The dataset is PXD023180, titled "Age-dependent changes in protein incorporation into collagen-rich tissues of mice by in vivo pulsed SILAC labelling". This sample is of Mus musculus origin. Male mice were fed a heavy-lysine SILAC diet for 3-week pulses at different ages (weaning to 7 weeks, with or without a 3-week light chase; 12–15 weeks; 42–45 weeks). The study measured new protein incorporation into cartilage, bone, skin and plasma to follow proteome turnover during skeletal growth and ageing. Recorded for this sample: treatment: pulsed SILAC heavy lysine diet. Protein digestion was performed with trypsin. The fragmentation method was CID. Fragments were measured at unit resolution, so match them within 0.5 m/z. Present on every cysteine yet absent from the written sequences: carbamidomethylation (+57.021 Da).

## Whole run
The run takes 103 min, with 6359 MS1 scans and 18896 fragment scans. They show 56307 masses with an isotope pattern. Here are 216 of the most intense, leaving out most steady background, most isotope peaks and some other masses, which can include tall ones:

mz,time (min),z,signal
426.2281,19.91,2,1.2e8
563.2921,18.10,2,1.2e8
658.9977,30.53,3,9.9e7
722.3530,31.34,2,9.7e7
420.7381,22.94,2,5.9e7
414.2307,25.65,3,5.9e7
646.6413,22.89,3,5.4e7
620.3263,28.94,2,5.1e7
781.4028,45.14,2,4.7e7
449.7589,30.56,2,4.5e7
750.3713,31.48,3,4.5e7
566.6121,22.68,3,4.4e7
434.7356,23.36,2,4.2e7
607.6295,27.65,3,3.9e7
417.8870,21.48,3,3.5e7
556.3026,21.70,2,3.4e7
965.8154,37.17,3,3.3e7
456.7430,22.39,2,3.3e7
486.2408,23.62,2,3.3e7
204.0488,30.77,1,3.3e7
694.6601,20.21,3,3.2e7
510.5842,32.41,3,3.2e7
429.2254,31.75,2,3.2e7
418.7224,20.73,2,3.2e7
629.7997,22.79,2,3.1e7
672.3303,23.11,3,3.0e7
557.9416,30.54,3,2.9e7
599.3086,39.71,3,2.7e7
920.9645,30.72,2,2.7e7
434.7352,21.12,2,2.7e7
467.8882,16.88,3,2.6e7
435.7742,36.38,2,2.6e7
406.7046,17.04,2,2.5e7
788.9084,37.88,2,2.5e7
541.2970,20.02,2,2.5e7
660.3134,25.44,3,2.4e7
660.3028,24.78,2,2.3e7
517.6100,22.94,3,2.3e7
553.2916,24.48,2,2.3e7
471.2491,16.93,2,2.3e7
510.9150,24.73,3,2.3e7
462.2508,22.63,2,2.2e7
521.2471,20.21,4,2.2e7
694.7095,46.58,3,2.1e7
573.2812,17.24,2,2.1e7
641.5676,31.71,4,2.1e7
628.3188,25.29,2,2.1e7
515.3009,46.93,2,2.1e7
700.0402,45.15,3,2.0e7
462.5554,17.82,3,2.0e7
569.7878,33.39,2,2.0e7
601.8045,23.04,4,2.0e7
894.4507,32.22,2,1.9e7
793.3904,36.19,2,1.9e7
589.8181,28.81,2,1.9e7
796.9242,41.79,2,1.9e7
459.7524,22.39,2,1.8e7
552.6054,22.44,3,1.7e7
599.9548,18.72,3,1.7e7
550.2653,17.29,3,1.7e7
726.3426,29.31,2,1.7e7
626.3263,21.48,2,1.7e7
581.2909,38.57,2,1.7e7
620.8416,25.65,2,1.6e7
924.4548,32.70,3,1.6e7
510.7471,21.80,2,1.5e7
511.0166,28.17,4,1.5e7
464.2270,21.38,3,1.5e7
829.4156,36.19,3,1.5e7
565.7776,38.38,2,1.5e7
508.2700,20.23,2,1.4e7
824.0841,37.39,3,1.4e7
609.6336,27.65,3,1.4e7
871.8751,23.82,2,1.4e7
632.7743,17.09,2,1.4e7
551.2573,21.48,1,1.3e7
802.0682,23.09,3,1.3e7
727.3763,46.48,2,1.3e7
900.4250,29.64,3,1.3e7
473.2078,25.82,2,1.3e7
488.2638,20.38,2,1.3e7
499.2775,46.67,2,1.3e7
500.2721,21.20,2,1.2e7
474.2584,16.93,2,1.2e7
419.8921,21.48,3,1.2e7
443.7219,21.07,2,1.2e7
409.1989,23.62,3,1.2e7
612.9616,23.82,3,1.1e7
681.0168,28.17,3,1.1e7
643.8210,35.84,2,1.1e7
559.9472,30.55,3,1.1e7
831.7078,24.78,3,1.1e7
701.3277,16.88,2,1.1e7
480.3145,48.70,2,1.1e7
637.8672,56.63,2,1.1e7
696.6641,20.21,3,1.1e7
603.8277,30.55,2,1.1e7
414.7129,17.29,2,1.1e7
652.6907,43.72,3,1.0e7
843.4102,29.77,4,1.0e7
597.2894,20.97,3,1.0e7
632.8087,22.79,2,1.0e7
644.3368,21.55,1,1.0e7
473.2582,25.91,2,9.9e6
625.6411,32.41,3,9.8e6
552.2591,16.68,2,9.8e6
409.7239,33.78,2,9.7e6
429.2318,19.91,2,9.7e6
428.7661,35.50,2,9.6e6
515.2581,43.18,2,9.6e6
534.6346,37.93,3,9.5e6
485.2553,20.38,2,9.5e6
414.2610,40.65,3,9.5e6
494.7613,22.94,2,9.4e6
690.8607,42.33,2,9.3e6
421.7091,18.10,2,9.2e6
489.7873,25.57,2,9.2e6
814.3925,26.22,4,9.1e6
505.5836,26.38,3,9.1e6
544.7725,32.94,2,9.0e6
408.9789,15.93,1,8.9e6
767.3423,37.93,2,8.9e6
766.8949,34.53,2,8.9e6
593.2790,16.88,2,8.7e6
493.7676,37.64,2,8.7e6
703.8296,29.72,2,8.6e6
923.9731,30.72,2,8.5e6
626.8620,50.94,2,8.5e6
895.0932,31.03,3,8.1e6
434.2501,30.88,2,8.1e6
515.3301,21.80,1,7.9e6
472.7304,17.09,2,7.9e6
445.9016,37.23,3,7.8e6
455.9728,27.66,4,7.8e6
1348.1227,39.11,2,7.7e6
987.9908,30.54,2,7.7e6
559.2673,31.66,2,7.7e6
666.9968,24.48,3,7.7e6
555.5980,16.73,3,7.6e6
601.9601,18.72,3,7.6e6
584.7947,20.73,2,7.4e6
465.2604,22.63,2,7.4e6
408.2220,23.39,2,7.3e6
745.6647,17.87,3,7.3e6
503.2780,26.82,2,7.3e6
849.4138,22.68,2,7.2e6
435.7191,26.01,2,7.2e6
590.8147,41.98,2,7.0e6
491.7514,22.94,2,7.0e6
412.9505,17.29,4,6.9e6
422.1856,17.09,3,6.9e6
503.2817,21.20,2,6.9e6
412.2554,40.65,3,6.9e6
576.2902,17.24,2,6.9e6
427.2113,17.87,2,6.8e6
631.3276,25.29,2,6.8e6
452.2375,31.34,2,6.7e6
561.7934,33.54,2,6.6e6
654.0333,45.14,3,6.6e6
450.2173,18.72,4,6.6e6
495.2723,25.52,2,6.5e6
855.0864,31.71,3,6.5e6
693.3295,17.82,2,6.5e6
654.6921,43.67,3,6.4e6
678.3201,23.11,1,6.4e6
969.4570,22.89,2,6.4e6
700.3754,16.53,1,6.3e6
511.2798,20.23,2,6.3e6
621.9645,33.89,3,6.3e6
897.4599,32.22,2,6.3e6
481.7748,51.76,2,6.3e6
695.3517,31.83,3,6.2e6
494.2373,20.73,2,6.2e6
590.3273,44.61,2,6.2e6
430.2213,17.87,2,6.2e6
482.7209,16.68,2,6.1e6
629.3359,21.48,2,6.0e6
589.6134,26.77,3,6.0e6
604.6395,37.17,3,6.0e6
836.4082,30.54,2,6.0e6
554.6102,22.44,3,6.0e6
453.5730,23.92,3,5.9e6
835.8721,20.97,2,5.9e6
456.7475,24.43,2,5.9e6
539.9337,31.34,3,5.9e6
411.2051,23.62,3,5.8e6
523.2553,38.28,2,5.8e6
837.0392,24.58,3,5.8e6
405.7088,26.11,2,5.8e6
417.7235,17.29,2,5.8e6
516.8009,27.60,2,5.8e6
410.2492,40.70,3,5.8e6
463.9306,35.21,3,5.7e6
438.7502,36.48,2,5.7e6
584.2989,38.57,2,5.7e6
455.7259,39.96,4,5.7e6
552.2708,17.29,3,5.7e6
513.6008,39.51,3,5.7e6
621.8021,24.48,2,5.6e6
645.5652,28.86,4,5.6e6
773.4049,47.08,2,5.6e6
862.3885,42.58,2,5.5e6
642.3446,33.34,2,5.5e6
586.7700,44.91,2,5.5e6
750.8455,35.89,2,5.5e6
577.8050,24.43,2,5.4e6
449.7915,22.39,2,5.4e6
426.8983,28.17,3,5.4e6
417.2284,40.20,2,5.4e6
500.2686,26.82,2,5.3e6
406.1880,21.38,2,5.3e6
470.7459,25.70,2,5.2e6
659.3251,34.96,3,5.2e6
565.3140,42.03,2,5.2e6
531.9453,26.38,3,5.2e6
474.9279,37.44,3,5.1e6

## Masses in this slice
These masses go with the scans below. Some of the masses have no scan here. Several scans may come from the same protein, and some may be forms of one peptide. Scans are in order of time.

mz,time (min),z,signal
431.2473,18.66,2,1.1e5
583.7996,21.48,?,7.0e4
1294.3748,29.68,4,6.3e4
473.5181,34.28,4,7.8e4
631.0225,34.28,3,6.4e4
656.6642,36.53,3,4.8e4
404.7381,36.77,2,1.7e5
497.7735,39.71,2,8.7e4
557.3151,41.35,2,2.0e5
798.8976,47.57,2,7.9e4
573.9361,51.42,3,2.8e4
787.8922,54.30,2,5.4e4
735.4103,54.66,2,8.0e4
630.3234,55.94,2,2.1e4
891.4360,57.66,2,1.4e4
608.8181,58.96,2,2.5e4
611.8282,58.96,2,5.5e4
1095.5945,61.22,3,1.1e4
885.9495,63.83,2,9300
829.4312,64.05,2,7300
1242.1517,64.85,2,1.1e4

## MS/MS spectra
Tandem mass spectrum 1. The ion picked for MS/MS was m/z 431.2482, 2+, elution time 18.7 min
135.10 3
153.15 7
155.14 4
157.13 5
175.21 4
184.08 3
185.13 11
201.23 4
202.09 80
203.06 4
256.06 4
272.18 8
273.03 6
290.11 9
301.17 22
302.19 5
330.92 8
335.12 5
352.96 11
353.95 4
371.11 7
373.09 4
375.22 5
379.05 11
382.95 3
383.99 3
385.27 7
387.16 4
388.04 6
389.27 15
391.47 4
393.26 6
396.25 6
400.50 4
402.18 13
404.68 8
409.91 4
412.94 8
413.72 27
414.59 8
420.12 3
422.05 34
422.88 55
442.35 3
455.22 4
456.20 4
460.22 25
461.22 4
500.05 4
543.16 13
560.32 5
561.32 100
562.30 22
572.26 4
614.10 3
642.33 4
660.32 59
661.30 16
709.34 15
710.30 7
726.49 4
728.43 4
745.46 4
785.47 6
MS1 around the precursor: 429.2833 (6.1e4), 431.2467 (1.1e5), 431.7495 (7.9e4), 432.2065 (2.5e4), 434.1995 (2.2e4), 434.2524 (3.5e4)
Suggested sequence: SNVTAVHK[Label:13C(6)]
ID confidence: 0.99
Source protein: Isocitrate dehydrogenase [NAD] subunit alpha, mitochondrial (Idh3a, Q9D6R2)
Peak assignments:
- y5, 561.32
- b2, 202.09
- y6, 660.32
- parent-H2O++, 422.05
- y4, 460.22
- b3, 301.17
- y5 isotope, 562.30
- y6 isotope, 661.30
- y3, 389.27
- b7, 709.34
- b4, 402.18
- b2-NH3, 185.13
- y2, 290.11
- y2-H2O, 272.18
- y6++, 330.92
- y1, 153.15
- b7 isotope, 710.30
- b6, 572.26
- y6-H2O, 642.33
- y4 isotope, 461.22
- b5-H2O, 455.22
- b2-H2O, 184.08
- y1-H2O, 135.10

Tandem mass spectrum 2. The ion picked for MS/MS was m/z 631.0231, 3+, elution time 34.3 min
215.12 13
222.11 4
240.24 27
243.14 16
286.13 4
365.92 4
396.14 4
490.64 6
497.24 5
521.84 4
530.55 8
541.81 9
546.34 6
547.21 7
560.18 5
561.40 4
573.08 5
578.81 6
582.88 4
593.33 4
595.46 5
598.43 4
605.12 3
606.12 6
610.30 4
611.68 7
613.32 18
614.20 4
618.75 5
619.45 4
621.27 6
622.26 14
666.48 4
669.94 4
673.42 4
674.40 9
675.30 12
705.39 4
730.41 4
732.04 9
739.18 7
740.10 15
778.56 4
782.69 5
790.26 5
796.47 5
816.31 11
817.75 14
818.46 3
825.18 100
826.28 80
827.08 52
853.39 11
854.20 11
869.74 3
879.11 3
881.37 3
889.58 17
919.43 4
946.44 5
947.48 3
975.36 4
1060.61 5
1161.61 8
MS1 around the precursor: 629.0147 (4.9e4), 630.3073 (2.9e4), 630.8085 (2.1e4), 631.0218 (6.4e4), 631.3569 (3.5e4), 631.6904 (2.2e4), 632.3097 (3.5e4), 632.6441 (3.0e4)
Suggested sequence: LEGELALADK[Label:13C(6)]DVAAK[Label:13C(6)]DSK[Label:13C(6)]
ID confidence: 0.99
Source protein: AHNAK nucleoprotein 2 (Ahnak2, A0A7N9VR94)
Peak assignments:
- y16++, 825.18
- y2, 240.24
- b6, 613.32
- y17++, 889.58
- b2, 243.14
- b16-H2O++ or b16-NH3++, 817.75
- b12-H2O++ or b12-NH3++, 622.26
- a2, 215.12
- y13++, 675.30
- y16-H2O++ or y16-NH3++, 816.31
- y14++, 732.04
- b11, 1161.61
- y15++, 796.47
- b6 isotope, 614.20
- y7, 730.41
- y2-H2O, 222.11

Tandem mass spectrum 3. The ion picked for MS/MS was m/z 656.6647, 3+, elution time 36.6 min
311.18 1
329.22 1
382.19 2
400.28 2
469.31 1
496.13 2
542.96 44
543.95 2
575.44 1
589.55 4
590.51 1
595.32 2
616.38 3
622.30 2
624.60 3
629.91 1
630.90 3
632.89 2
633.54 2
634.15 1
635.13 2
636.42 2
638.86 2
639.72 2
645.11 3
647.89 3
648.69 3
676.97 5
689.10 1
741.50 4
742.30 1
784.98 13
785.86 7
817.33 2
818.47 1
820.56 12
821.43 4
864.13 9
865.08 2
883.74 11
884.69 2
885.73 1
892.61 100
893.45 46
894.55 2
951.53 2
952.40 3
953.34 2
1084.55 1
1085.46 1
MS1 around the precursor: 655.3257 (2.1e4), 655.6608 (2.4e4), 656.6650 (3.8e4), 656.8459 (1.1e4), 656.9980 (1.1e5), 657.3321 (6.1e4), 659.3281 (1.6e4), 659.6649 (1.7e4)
Suggested sequence: AIGSASEGAQSSLQEVYHK[Label:13C(6)]
ID confidence: 0.90
Source protein: Proteasome subunit alpha type-5 (Psma5, Q9Z2U1)
Peak assignments:
- y17++, 892.61
- y14++, 784.98
- y15++, 820.56
- y17-H2O++ or y17-NH3++, 883.74
- y16++, 864.13
- y12++, 676.97
- y13++, 741.50
- y11++, 648.69
- b7, 616.38
- b5, 400.28

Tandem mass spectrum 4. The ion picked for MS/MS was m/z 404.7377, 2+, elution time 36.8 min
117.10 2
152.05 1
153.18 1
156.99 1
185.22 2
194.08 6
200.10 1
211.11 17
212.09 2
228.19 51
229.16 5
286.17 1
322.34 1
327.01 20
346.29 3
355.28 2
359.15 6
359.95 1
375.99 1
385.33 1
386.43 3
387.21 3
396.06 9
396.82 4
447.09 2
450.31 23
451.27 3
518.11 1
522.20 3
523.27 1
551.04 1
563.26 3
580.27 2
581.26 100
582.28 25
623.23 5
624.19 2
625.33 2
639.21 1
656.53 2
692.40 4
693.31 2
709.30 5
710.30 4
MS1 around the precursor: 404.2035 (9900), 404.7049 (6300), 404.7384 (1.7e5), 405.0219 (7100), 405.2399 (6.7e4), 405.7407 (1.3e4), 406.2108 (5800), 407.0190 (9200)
Suggested sequence: VQMPSLK[Label:13C(6)]
ID confidence: 0.98
Source protein: AHNAK nucleoprotein 2 (Ahnak2, A0A7N9VR94)
Peak assignments:
- y5, 581.26
- b2, 228.19
- y5 isotope, 582.28
- y4, 450.31
- b2-NH3, 211.11
- parent-H2O++, 396.06
- b3, 359.15
- y6, 709.30
- y6-NH3, 692.40
- y5-H2O, 563.26
- y4 isotope, 451.27
- y6-NH3 isotope, 693.31
- b3 isotope, 359.95

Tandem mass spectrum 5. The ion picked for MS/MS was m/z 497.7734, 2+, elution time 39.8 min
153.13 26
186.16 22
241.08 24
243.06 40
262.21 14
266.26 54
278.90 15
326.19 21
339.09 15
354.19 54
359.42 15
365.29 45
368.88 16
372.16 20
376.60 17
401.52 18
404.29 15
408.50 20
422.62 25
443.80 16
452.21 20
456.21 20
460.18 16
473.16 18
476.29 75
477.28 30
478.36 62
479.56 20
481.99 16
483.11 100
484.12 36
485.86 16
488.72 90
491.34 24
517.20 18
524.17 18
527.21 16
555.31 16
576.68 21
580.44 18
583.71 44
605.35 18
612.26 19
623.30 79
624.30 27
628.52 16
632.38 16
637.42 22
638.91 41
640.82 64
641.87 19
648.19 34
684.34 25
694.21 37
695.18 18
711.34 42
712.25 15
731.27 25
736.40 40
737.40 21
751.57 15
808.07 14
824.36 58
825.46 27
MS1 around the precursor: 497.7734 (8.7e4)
Suggested sequence: EELEEVIK[Label:13C(6)]
ID confidence: 0.98
Source protein: Proteasome subunit alpha type-5 (Psma5, Q9Z2U1) (or a close relative)
Peak assignments:
- parent-H2O++, 488.72
- y5, 623.30
- b7-H2O, 824.36
- y2, 266.26
- b3-H2O, 354.19
- y3, 365.29
- b6-H2O, 711.34
- y6, 736.40
- b7-H2O isotope, 825.46
- y5 isotope, 624.30
- y1, 153.13
- b2-H2O, 241.08
- y6 isotope, 737.40
- b3, 372.16
- b5-H2O, 612.26
- y5-H2O, 605.35
- y6++, 368.88
- b6-H2O isotope, 712.25

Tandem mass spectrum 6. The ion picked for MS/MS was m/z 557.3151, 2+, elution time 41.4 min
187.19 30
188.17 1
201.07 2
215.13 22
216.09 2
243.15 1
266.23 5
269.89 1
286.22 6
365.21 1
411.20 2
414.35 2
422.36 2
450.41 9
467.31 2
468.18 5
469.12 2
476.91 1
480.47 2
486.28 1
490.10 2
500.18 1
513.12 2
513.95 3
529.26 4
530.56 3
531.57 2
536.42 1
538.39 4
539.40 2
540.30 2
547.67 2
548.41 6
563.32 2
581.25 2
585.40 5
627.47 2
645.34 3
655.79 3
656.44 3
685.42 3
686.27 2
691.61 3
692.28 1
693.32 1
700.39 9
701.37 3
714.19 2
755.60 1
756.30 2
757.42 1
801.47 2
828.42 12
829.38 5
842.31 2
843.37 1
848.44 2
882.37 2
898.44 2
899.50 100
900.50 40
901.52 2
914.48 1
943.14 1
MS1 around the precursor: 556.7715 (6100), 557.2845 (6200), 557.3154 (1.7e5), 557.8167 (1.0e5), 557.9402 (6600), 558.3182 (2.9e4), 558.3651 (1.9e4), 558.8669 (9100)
Suggested sequence: TIAQDYGVLK[Label:13C(6)]
ID confidence: 0.99
Source protein: Peroxiredoxin-1 (Prdx1, P35700)
Peak assignments:
- y8, 899.50
- y8 isotope, 900.50
- a2, 187.19
- b2, 215.13
- y7, 828.42
- y6, 700.39
- y8++, 450.41
- parent-H2O++, 548.41
- b3, 286.22
- y5, 585.40
- y2, 266.23
- y7 isotope, 829.38
- b5, 529.26
- y6 isotope, 701.37
- y4, 422.36

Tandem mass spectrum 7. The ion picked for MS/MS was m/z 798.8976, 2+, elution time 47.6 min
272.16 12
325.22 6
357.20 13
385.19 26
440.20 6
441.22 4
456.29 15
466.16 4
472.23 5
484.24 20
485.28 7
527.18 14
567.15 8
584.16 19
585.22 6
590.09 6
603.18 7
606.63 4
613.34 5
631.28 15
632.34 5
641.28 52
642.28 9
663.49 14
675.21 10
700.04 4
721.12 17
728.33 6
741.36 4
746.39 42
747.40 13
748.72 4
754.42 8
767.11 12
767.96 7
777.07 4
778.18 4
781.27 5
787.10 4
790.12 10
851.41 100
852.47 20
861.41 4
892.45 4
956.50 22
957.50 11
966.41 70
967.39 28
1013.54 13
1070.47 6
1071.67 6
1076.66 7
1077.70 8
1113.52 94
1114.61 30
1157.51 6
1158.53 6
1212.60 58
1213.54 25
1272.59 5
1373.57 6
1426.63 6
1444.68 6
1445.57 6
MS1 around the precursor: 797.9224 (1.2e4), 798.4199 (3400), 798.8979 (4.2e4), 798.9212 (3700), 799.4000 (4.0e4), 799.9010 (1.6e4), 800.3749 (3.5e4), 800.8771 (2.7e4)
Suggested sequence: GVDIVM[Oxidation]DPLGGSDTAK[Label:13C(6)]
ID confidence: 0.99
Source protein: Synaptic vesicle membrane protein VAT-1 homolog (Vat1, Q62465)
Peak assignments:
- y9, 851.41
- y11, 1113.52
- y10, 966.41
- y12, 1212.60
- y7, 641.28
- b7, 746.39
- y11 isotope, 1114.61
- y10 isotope, 967.39
- b4, 385.19
- y12 isotope, 1213.54
- b9, 956.50
- y9 isotope, 852.47
- b5, 484.24
- y6, 584.16
- y14++, 721.12
- a5, 456.29
- b6, 631.28
- y13++, 663.49
- y5, 527.18
- b7 isotope, 747.40
- b10, 1013.54
- a4, 357.20
- b3, 272.16
- b9 isotope, 957.50
- parent-H2O++, 790.12
- y7 isotope, 642.28
- y6-NH3, 567.15
- y8, 754.42
- b5 isotope, 485.28
- b14, 1373.57
- b11, 1070.47
- y6 isotope, 585.22
- y4, 440.20
- b15 isotope, 1445.57
- b12, 1157.51
- b15, 1444.68
- b15-H2O, 1426.63
- y3, 325.22
- b7-H2O, 728.33
- b13, 1272.59
- b6 isotope, 632.34
- b6-H2O, 613.34
- b5-H2O, 466.16

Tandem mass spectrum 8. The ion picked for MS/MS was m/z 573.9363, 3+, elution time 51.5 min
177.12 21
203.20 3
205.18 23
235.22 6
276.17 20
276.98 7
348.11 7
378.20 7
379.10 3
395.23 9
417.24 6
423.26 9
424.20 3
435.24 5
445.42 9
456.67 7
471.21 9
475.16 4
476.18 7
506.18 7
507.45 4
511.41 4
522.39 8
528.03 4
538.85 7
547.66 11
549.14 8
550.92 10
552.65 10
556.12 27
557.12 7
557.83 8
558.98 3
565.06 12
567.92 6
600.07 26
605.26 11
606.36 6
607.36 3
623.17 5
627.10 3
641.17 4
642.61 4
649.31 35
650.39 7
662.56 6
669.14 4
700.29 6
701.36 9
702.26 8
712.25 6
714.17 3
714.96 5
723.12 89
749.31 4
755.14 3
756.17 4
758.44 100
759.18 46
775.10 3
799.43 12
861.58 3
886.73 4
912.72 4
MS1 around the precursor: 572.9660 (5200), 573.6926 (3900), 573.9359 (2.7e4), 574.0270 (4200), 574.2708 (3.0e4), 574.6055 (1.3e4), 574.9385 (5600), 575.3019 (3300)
Suggested sequence: GFAFVTFDDHDTVDK[Label:13C(6)]
ID confidence: 0.99
Source protein: Heterogeneous nuclear ribonucleoprotein A3 (Hnrnpa3, Q8BG05)
Peak assignments:
- y13++, 758.44
- y12++, 723.12
- y11++, 649.31
- y10++, 600.07
- b2, 205.18
- a2, 177.12
- b3, 276.17
- b6-H2O, 605.26
- a4, 395.23
- b4, 423.26
- b5, 522.39
- b6-H2O isotope, 606.36
- b4 isotope, 424.20

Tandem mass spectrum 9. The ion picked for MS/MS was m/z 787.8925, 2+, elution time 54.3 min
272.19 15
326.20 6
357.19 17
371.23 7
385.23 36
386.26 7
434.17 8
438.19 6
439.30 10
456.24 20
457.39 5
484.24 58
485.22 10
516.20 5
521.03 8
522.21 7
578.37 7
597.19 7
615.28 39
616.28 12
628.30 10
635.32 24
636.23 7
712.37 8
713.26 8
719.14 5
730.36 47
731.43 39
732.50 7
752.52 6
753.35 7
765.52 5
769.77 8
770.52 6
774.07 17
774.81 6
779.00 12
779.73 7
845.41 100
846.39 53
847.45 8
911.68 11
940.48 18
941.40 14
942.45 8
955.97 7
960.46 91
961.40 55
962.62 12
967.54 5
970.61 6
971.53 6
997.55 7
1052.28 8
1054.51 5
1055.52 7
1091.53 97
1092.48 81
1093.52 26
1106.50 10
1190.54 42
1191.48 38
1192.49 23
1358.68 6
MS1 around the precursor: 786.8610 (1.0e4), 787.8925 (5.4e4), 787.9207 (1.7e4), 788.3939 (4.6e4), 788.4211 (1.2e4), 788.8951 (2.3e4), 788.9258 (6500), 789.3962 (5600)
Compared with scan 7, the neutral mass is about 22.01 Da lighter. Shared peaks include scan 7's b3, b4 and b5. Shifted by that mass: scan 7's y11 to 1091.53, y12 to 1190.54.
Suggested sequence: GVDIVMDPLGGSDTAK
ID confidence: 0.99
Source protein: Synaptic vesicle membrane protein VAT-1 homolog (Vat1, Q62465)
Peak assignments:
- y9, 845.41
- y11, 1091.53
- y10, 960.46
- y11 isotope, 1092.48
- b5, 484.24
- y10 isotope, 961.40
- y9 isotope, 846.39
- b7, 730.36
- y12, 1190.54
- b6, 615.28
- y12 isotope, 1191.48
- b4, 385.23
- y7, 635.32
- a5, 456.24
- b9, 940.48
- a4, 357.19
- b3, 272.19
- b9 isotope, 941.40
- b6 isotope, 616.28
- parent-H2O++, 779.00
- b5 isotope, 485.22
- b7-H2O, 712.37
- y4, 434.17
- y6, 578.37
- y7 isotope, 636.23
- b10, 997.55
- b4 isotope, 386.26
- b6-H2O, 597.19
- b11, 1054.51

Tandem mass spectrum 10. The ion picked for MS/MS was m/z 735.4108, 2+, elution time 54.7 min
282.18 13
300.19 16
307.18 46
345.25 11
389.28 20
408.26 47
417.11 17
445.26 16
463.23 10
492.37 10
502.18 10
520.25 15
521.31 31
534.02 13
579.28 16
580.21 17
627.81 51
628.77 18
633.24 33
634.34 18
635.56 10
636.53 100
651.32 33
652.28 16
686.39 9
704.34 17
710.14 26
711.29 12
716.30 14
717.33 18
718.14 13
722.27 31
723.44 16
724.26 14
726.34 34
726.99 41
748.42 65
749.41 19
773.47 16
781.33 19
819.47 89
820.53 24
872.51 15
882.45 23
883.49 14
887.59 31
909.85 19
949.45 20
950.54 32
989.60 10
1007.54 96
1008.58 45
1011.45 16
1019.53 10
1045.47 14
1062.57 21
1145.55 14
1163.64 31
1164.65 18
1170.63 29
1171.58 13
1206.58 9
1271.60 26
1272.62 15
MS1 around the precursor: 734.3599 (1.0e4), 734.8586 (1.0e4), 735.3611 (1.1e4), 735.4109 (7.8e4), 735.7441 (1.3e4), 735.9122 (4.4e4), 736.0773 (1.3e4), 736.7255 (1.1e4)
Suggested sequence: VVTYGMANLLTGPK[Label:13C(6)]
ID confidence: 0.99
Source protein: Synaptic vesicle membrane protein VAT-1 homolog (Vat1, Q62465)
Peak assignments:
- y12++, 636.53
- y10, 1007.54
- y8, 819.47
- y7, 748.42
- y4, 408.26
- y3, 307.18
- y10 isotope, 1008.58
- parent-H2O++, 726.34
- b6-H2O, 633.24
- b6, 651.32
- y9, 950.54
- b7, 722.27
- y5, 521.31
- b11, 1163.64
- y11, 1170.63
- y12, 1271.60
- y8 isotope, 820.53
- b10, 1062.57
- b9, 949.45
- y7 isotope, 749.41
- b11 isotope, 1164.65
- b7-H2O, 704.34
- b7 isotope, 723.44
- b3, 300.19
- b4-H2O, 445.26
- b6 isotope, 652.28
- b5, 520.25
- y12 isotope, 1272.62
- b10-NH3, 1045.47
- b11-H2O, 1145.55
- y11 isotope, 1171.58
- b3-H2O, 282.18
- b4, 463.23
- b5-H2O, 502.18

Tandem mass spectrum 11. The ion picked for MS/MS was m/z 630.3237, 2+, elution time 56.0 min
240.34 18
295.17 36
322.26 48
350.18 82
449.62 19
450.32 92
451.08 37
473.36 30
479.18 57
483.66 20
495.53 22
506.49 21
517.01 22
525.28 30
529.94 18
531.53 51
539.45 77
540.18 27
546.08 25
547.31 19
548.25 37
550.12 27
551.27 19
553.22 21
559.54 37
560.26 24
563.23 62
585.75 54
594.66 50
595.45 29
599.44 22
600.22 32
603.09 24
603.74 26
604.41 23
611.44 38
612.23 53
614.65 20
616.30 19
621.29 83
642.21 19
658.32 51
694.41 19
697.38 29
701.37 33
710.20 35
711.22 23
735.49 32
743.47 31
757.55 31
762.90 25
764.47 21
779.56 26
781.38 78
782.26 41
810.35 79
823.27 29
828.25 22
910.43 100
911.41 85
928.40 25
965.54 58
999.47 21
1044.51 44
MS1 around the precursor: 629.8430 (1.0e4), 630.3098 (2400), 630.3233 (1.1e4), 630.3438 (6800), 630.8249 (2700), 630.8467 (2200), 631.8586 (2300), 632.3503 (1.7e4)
Suggested sequence: YWEAFLPEAK[Label:13C(6)]
ID confidence: 0.99
Source protein: Sorting nexin-2 (Snx2, Q9CWK8) (or a close relative)
Peak assignments:
- y8, 910.43
- y4, 450.32
- parent-H2O++, 621.29
- b2, 350.18
- b6, 810.35
- y7, 781.38
- y5, 563.23
- b3, 479.18
- a2, 322.26
- y7 isotope, 782.26
- y6, 710.20
- b5, 697.38
- b4, 550.12
- y7-NH3, 764.47

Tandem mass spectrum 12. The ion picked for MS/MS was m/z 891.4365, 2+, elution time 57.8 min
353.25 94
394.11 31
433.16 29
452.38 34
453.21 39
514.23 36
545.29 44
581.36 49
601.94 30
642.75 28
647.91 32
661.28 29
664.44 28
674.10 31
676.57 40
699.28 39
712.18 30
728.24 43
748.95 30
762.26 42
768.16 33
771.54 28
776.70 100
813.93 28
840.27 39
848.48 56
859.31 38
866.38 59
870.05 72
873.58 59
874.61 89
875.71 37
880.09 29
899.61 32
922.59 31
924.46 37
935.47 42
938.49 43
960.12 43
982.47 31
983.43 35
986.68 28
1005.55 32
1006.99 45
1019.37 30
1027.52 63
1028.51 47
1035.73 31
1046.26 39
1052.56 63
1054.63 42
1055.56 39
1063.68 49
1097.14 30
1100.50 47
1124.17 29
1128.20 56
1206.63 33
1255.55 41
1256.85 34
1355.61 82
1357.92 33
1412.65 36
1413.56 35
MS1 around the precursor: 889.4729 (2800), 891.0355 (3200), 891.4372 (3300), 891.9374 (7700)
Suggested sequence: DDPVTNLNNAFEVAEK[Label:13C(6)]
ID confidence: 0.99
Source protein: Alpha-actinin-4 (Actn4, P57780)
Peak assignments:
- y14++, 776.70
- y3, 353.25
- y12, 1355.61
- y9, 1027.52
- y5, 581.36
- y9 isotope, 1028.51
- y6 or y13++, 728.24
- b10, 1054.63
- b9, 983.43
- y4, 452.38

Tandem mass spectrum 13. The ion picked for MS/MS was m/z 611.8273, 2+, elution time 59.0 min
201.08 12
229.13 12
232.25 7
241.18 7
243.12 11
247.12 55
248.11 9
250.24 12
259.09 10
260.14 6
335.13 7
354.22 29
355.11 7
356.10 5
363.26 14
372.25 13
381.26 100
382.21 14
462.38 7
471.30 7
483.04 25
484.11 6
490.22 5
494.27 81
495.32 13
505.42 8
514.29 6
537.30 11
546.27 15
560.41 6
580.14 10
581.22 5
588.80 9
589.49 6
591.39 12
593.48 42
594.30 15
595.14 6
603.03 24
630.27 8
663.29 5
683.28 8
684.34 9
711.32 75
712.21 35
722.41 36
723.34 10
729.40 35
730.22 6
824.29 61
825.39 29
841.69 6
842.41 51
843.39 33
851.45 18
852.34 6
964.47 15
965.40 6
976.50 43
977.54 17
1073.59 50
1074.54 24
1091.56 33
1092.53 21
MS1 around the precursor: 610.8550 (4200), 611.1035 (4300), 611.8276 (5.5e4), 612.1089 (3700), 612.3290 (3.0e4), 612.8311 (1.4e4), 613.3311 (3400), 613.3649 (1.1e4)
Relative to scan 5, the neutral mass is about 228.11 Da heavier. Shared peaks include scan 5's b3. Shifted by that mass: scan 5's y1 to 381.26 (y3 here), y2 to 494.27 (y4 here), y3 to 593.48 (y5 here), y5 to 851.45 (y7 here), y6 to 964.47 (y8 here).
Suggested sequence: EELEEVIK[Label:13C(6)]DI
ID confidence: 0.99
Source protein: Proteasome subunit alpha type-5 (Psma5, Q9Z2U1)
Peak assignments:
- y3, 381.26
- y4, 494.27
- b6-H2O, 711.32
- b7-H2O, 824.29
- y2, 247.12
- b7, 842.41
- b9-H2O, 1073.59
- b8, 976.50
- y5, 593.48
- y6, 722.41
- b6, 729.40
- b6-H2O isotope, 712.21
- b9, 1091.56
- b7 isotope, 843.39
- b3-H2O, 354.22
- b7-H2O isotope, 825.39
- parent-H2O++, 603.03
- b9 isotope, 1092.53
- y7, 851.45
- b8 isotope, 977.54
- y5 isotope, 594.30
- y8, 964.47
- b9++, 546.27
- y3-H2O, 363.26
- y3 isotope, 382.21
- y4 isotope, 495.32
- b3, 372.25
- y2-H2O, 229.13
- b2, 259.09
- y6 isotope, 723.34
- b5, 630.27
- b2-H2O, 241.18
- y8 isotope, 965.40
- b6 isotope, 730.22
- y7 isotope, 852.34

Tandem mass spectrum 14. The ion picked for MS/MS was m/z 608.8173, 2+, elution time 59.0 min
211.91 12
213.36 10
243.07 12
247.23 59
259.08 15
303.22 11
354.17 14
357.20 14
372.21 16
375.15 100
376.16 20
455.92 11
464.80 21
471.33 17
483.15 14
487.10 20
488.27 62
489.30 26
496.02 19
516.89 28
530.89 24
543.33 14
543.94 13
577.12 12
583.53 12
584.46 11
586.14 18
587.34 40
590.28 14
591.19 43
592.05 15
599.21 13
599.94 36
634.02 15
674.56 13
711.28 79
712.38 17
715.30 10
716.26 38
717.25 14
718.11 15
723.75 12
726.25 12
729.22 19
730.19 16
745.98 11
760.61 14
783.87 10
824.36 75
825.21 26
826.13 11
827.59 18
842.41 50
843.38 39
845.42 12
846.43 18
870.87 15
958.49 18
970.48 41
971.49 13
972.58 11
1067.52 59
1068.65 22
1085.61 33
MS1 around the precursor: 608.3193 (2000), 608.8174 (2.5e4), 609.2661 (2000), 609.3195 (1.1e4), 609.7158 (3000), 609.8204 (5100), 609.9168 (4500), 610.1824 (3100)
Against scan 13, the neutral mass is about 6.02 Da lighter. Recurring here: that scan's b2, b3, b6, b7 and y2. Shifted by that mass: scan 13's b8 to 970.48, b9 to 1085.61, y3 to 375.15, y4 to 488.27, y5 to 587.34.
Suggested sequence: EELEEVIKDI
ID confidence: 0.99
Source protein: Proteasome subunit alpha type-5 (Psma5, Q9Z2U1)
Peak assignments:
- y3, 375.15
- b6-H2O, 711.28
- b7-H2O, 824.36
- y4, 488.27
- b9-H2O, 1067.52
- y2, 247.23
- b7, 842.41
- b8, 970.48
- y5, 587.34
- y6, 716.26
- parent-H2O++, 599.94
- b9, 1085.61
- b7-H2O isotope, 825.21
- y4 isotope, 489.30
- b9-H2O isotope, 1068.65
- y3 isotope, 376.16
- b6, 729.22
- y8, 958.49
- b6-H2O isotope, 712.38
- b3, 372.21
- b2, 259.08
- b4-H2O, 483.15
- y6 isotope, 717.25
- b3-H2O, 354.17
- y3-H2O, 357.20
- b8 isotope, 971.49
- y7, 845.42

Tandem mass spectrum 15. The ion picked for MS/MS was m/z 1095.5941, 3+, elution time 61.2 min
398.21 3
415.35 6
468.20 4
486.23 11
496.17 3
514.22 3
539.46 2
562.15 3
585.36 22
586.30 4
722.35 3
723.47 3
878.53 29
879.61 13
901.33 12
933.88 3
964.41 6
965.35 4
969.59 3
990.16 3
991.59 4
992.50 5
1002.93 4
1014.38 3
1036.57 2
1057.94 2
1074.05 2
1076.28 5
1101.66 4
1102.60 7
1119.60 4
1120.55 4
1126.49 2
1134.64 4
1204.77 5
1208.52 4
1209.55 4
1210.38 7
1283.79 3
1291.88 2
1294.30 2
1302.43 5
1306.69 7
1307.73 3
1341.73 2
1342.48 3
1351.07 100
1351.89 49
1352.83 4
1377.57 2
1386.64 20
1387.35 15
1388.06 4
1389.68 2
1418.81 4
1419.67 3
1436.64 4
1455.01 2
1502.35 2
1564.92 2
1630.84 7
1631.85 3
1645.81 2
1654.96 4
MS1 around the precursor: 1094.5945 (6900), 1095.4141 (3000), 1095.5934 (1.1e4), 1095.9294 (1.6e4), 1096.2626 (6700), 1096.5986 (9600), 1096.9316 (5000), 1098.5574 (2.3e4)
Suggested sequence: VEADVAPPQVQGDLK[Label:13C(6)]TPDLSVQLPSADLELK[Label:13C(6)]
ID confidence: 0.90
Source protein: AHNAK nucleoprotein 2 (Ahnak2, A0A7N9VR94)
Peak assignments:
- y25++, 1351.07
- y8, 878.53
- b6, 585.36
- y26++, 1386.64
- y8 isotope, 879.61
- y25+++, 901.33
- a5, 486.23
- y10-NH3, 1102.60
- y15, 1630.84
- b13, 1306.69
- b4, 415.35
- y24++, 1302.43
- y20++, 1076.28
- y9, 991.59
- y13, 1418.81
- b6 isotope, 586.30
- y10, 1119.60
- y10-H2O, 1101.66
- b16, 1654.96
- b11, 1134.64
- y10 isotope, 1120.55
- b13 isotope, 1307.73
- b5, 514.22
- y15 isotope, 1631.85

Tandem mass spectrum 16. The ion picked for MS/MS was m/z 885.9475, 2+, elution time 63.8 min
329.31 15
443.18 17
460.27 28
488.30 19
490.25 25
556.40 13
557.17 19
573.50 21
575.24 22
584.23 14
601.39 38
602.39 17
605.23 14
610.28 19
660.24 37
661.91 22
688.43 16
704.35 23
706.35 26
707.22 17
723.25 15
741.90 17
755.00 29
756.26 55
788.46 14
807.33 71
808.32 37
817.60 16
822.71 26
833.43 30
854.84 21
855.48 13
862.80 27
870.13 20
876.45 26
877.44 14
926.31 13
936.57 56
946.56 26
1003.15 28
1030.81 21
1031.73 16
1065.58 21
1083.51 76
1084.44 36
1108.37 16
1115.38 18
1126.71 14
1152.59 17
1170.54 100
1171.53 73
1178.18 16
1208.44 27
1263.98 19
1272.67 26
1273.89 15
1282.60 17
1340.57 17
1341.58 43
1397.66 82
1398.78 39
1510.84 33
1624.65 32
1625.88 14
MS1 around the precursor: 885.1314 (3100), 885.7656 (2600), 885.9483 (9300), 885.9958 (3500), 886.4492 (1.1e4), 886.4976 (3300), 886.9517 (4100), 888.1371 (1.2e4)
Suggested sequence: LFIGGLSFETTDDSLR
ID confidence: 0.99
Source protein: Heterogeneous nuclear ribonucleoprotein A3 (Hnrnpa3, Q8BG05)
Peak assignments:
- y10, 1170.54
- y13, 1397.66
- y9, 1083.51
- y10 isotope, 1171.53
- y7, 807.33
- y8, 936.57
- y14++, 756.26
- y13 isotope, 1398.78
- b6, 601.39
- y7 isotope, 808.32
- y9 isotope, 1084.44
- y14, 1510.84
- a5, 460.27
- b9-H2O, 946.56
- y6, 706.35
- y4, 490.25
- b10, 1065.58
- b5, 488.30
- b6 isotope, 602.39
- y12, 1340.57
- b7, 688.43
- y5, 605.23

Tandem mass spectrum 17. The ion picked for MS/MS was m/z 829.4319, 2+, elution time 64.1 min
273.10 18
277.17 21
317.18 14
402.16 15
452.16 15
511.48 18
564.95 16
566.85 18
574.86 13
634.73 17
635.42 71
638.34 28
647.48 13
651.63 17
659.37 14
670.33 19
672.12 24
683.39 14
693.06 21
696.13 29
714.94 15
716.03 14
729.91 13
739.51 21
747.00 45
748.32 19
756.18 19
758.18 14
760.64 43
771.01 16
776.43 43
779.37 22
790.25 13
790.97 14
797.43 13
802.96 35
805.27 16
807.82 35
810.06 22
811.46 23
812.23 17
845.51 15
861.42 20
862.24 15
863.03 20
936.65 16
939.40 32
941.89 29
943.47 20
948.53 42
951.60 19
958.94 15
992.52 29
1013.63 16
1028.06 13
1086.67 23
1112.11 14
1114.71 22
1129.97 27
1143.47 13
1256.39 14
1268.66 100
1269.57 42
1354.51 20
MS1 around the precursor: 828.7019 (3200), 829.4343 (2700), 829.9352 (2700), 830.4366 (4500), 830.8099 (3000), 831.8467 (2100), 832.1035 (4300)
Suggested sequence: FEIPYFTTSGIQVR
ID confidence: 0.85
Source protein: AP-1 complex subunit mu-1 (Ap1m1, P35585)
Peak assignments:
- y11, 1268.66
- y13-H2O++, 747.00
- y7, 760.64
- y11 isotope, 1269.57
- b9, 1086.67
- b6-H2O, 779.37
- b2, 277.17
- y8, 861.42
- y13++, 756.18
- y3, 402.16
- y6, 659.37
- b6, 797.43
- b10, 1143.47

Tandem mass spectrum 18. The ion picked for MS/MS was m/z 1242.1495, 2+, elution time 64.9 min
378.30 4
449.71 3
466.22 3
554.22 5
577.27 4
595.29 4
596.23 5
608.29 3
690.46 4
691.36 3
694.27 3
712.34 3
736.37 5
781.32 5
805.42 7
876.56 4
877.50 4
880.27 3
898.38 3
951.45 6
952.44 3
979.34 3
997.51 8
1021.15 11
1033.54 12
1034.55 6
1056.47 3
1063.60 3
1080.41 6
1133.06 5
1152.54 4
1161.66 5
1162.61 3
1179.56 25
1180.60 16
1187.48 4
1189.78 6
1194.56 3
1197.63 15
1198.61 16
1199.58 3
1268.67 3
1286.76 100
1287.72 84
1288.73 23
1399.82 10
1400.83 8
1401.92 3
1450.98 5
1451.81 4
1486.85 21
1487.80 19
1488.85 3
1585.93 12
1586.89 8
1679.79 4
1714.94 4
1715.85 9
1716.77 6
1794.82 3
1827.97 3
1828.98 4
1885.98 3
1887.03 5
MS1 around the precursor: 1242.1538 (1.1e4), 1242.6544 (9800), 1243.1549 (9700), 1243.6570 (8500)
Suggested sequence: GEVSAPDLEVSLPGVEVDIQAPGAK[Label:13C(6)]
ID confidence: 0.99
Source protein: AHNAK nucleoprotein 2 (Ahnak2, A0A7N9VR94)
Peak assignments:
- y13, 1286.76
- y13 isotope, 1287.72
- b12-H2O, 1179.56
- y15, 1486.85
- y15 isotope, 1487.80
- b12-H2O isotope, 1180.60
- b12, 1197.63
- y16, 1585.93
- y10, 1033.54
- y14, 1399.82
- b10, 997.51
- y16 isotope, 1586.89
- y14 isotope, 1400.83
- y8, 805.42
- y12, 1189.78
- y10 isotope, 1034.55
- y6, 577.27
- y4, 378.30
- y12++, 595.29
- y7, 690.46
- y17, 1714.94
- a11, 1056.47
- y13-H2O, 1268.67
- y18, 1827.97
- b9, 898.38

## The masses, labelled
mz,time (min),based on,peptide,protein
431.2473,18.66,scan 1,SNVTAVHK[Label:13C(6)],Idh3a
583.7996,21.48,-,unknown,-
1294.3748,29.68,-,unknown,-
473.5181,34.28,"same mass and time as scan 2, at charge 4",LEGELALADK[Label:13C(6)]DVAAK[Label:13C(6)]DSK[Label:13C(6)],Ahnak2
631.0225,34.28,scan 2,LEGELALADK[Label:13C(6)]DVAAK[Label:13C(6)]DSK[Label:13C(6)],Ahnak2
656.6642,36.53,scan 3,AIGSASEGAQSSLQEVYHK[Label:13C(6)],Psma5
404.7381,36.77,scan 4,VQMPSLK[Label:13C(6)],Ahnak2
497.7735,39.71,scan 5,EELEEVIK[Label:13C(6)],Psma5 (or a close relative)
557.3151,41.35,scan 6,TIAQDYGVLK[Label:13C(6)],Prdx1
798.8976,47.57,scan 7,GVDIVM[Oxidation]DPLGGSDTAK[Label:13C(6)],Vat1
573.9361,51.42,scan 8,GFAFVTFDDHDTVDK[Label:13C(6)],Hnrnpa3
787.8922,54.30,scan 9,GVDIVMDPLGGSDTAK,Vat1
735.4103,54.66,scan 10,VVTYGMANLLTGPK[Label:13C(6)],Vat1
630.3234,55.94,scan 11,YWEAFLPEAK[Label:13C(6)],Snx2 (or a close relative)
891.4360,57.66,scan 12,DDPVTNLNNAFEVAEK[Label:13C(6)],Actn4
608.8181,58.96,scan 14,EELEEVIKDI,Psma5
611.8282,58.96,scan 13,EELEEVIK[Label:13C(6)]DI,Psma5
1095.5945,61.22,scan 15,VEADVAPPQVQGDLK[Label:13C(6)]TPDLSVQLPSADLELK[Label:13C(6)],Ahnak2
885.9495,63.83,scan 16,LFIGGLSFETTDDSLR,Hnrnpa3
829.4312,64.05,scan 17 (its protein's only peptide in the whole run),FEIPYFTTSGIQVR,Ap1m1 (rests on one peptide)
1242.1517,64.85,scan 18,GEVSAPDLEVSLPGVEVDIQAPGAK[Label:13C(6)],Ahnak2

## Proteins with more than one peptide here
- Scans 2, 4, 15 and 18: 4 peptides of AHNAK nucleoprotein 2 (Ahnak2, A0A7N9VR94). These scans cover residues 525-555, 593-599 and 624-666 of its 3501 residues.
- Scans 3, 5, 13 and 14: 3 peptides of Proteasome subunit alpha type-5 (Psma5, Q9Z2U1). These scans cover residues 169-187 and 232-241 of its 241 residues. 1 of the peptides could also come from a close relative.
- Scans 7, 9 and 10: 2 peptides of Synaptic vesicle membrane protein VAT-1 homolog (Vat1, Q62465). These scans cover residues 269-284 and 295-308 of its 406 residues.
- Scans 8 and 16: 2 peptides of Heterogeneous nuclear ribonucleoprotein A3 (Hnrnpa3, Q8BG05). These scans cover residues 37-52 and 168-182 of its 379 residues.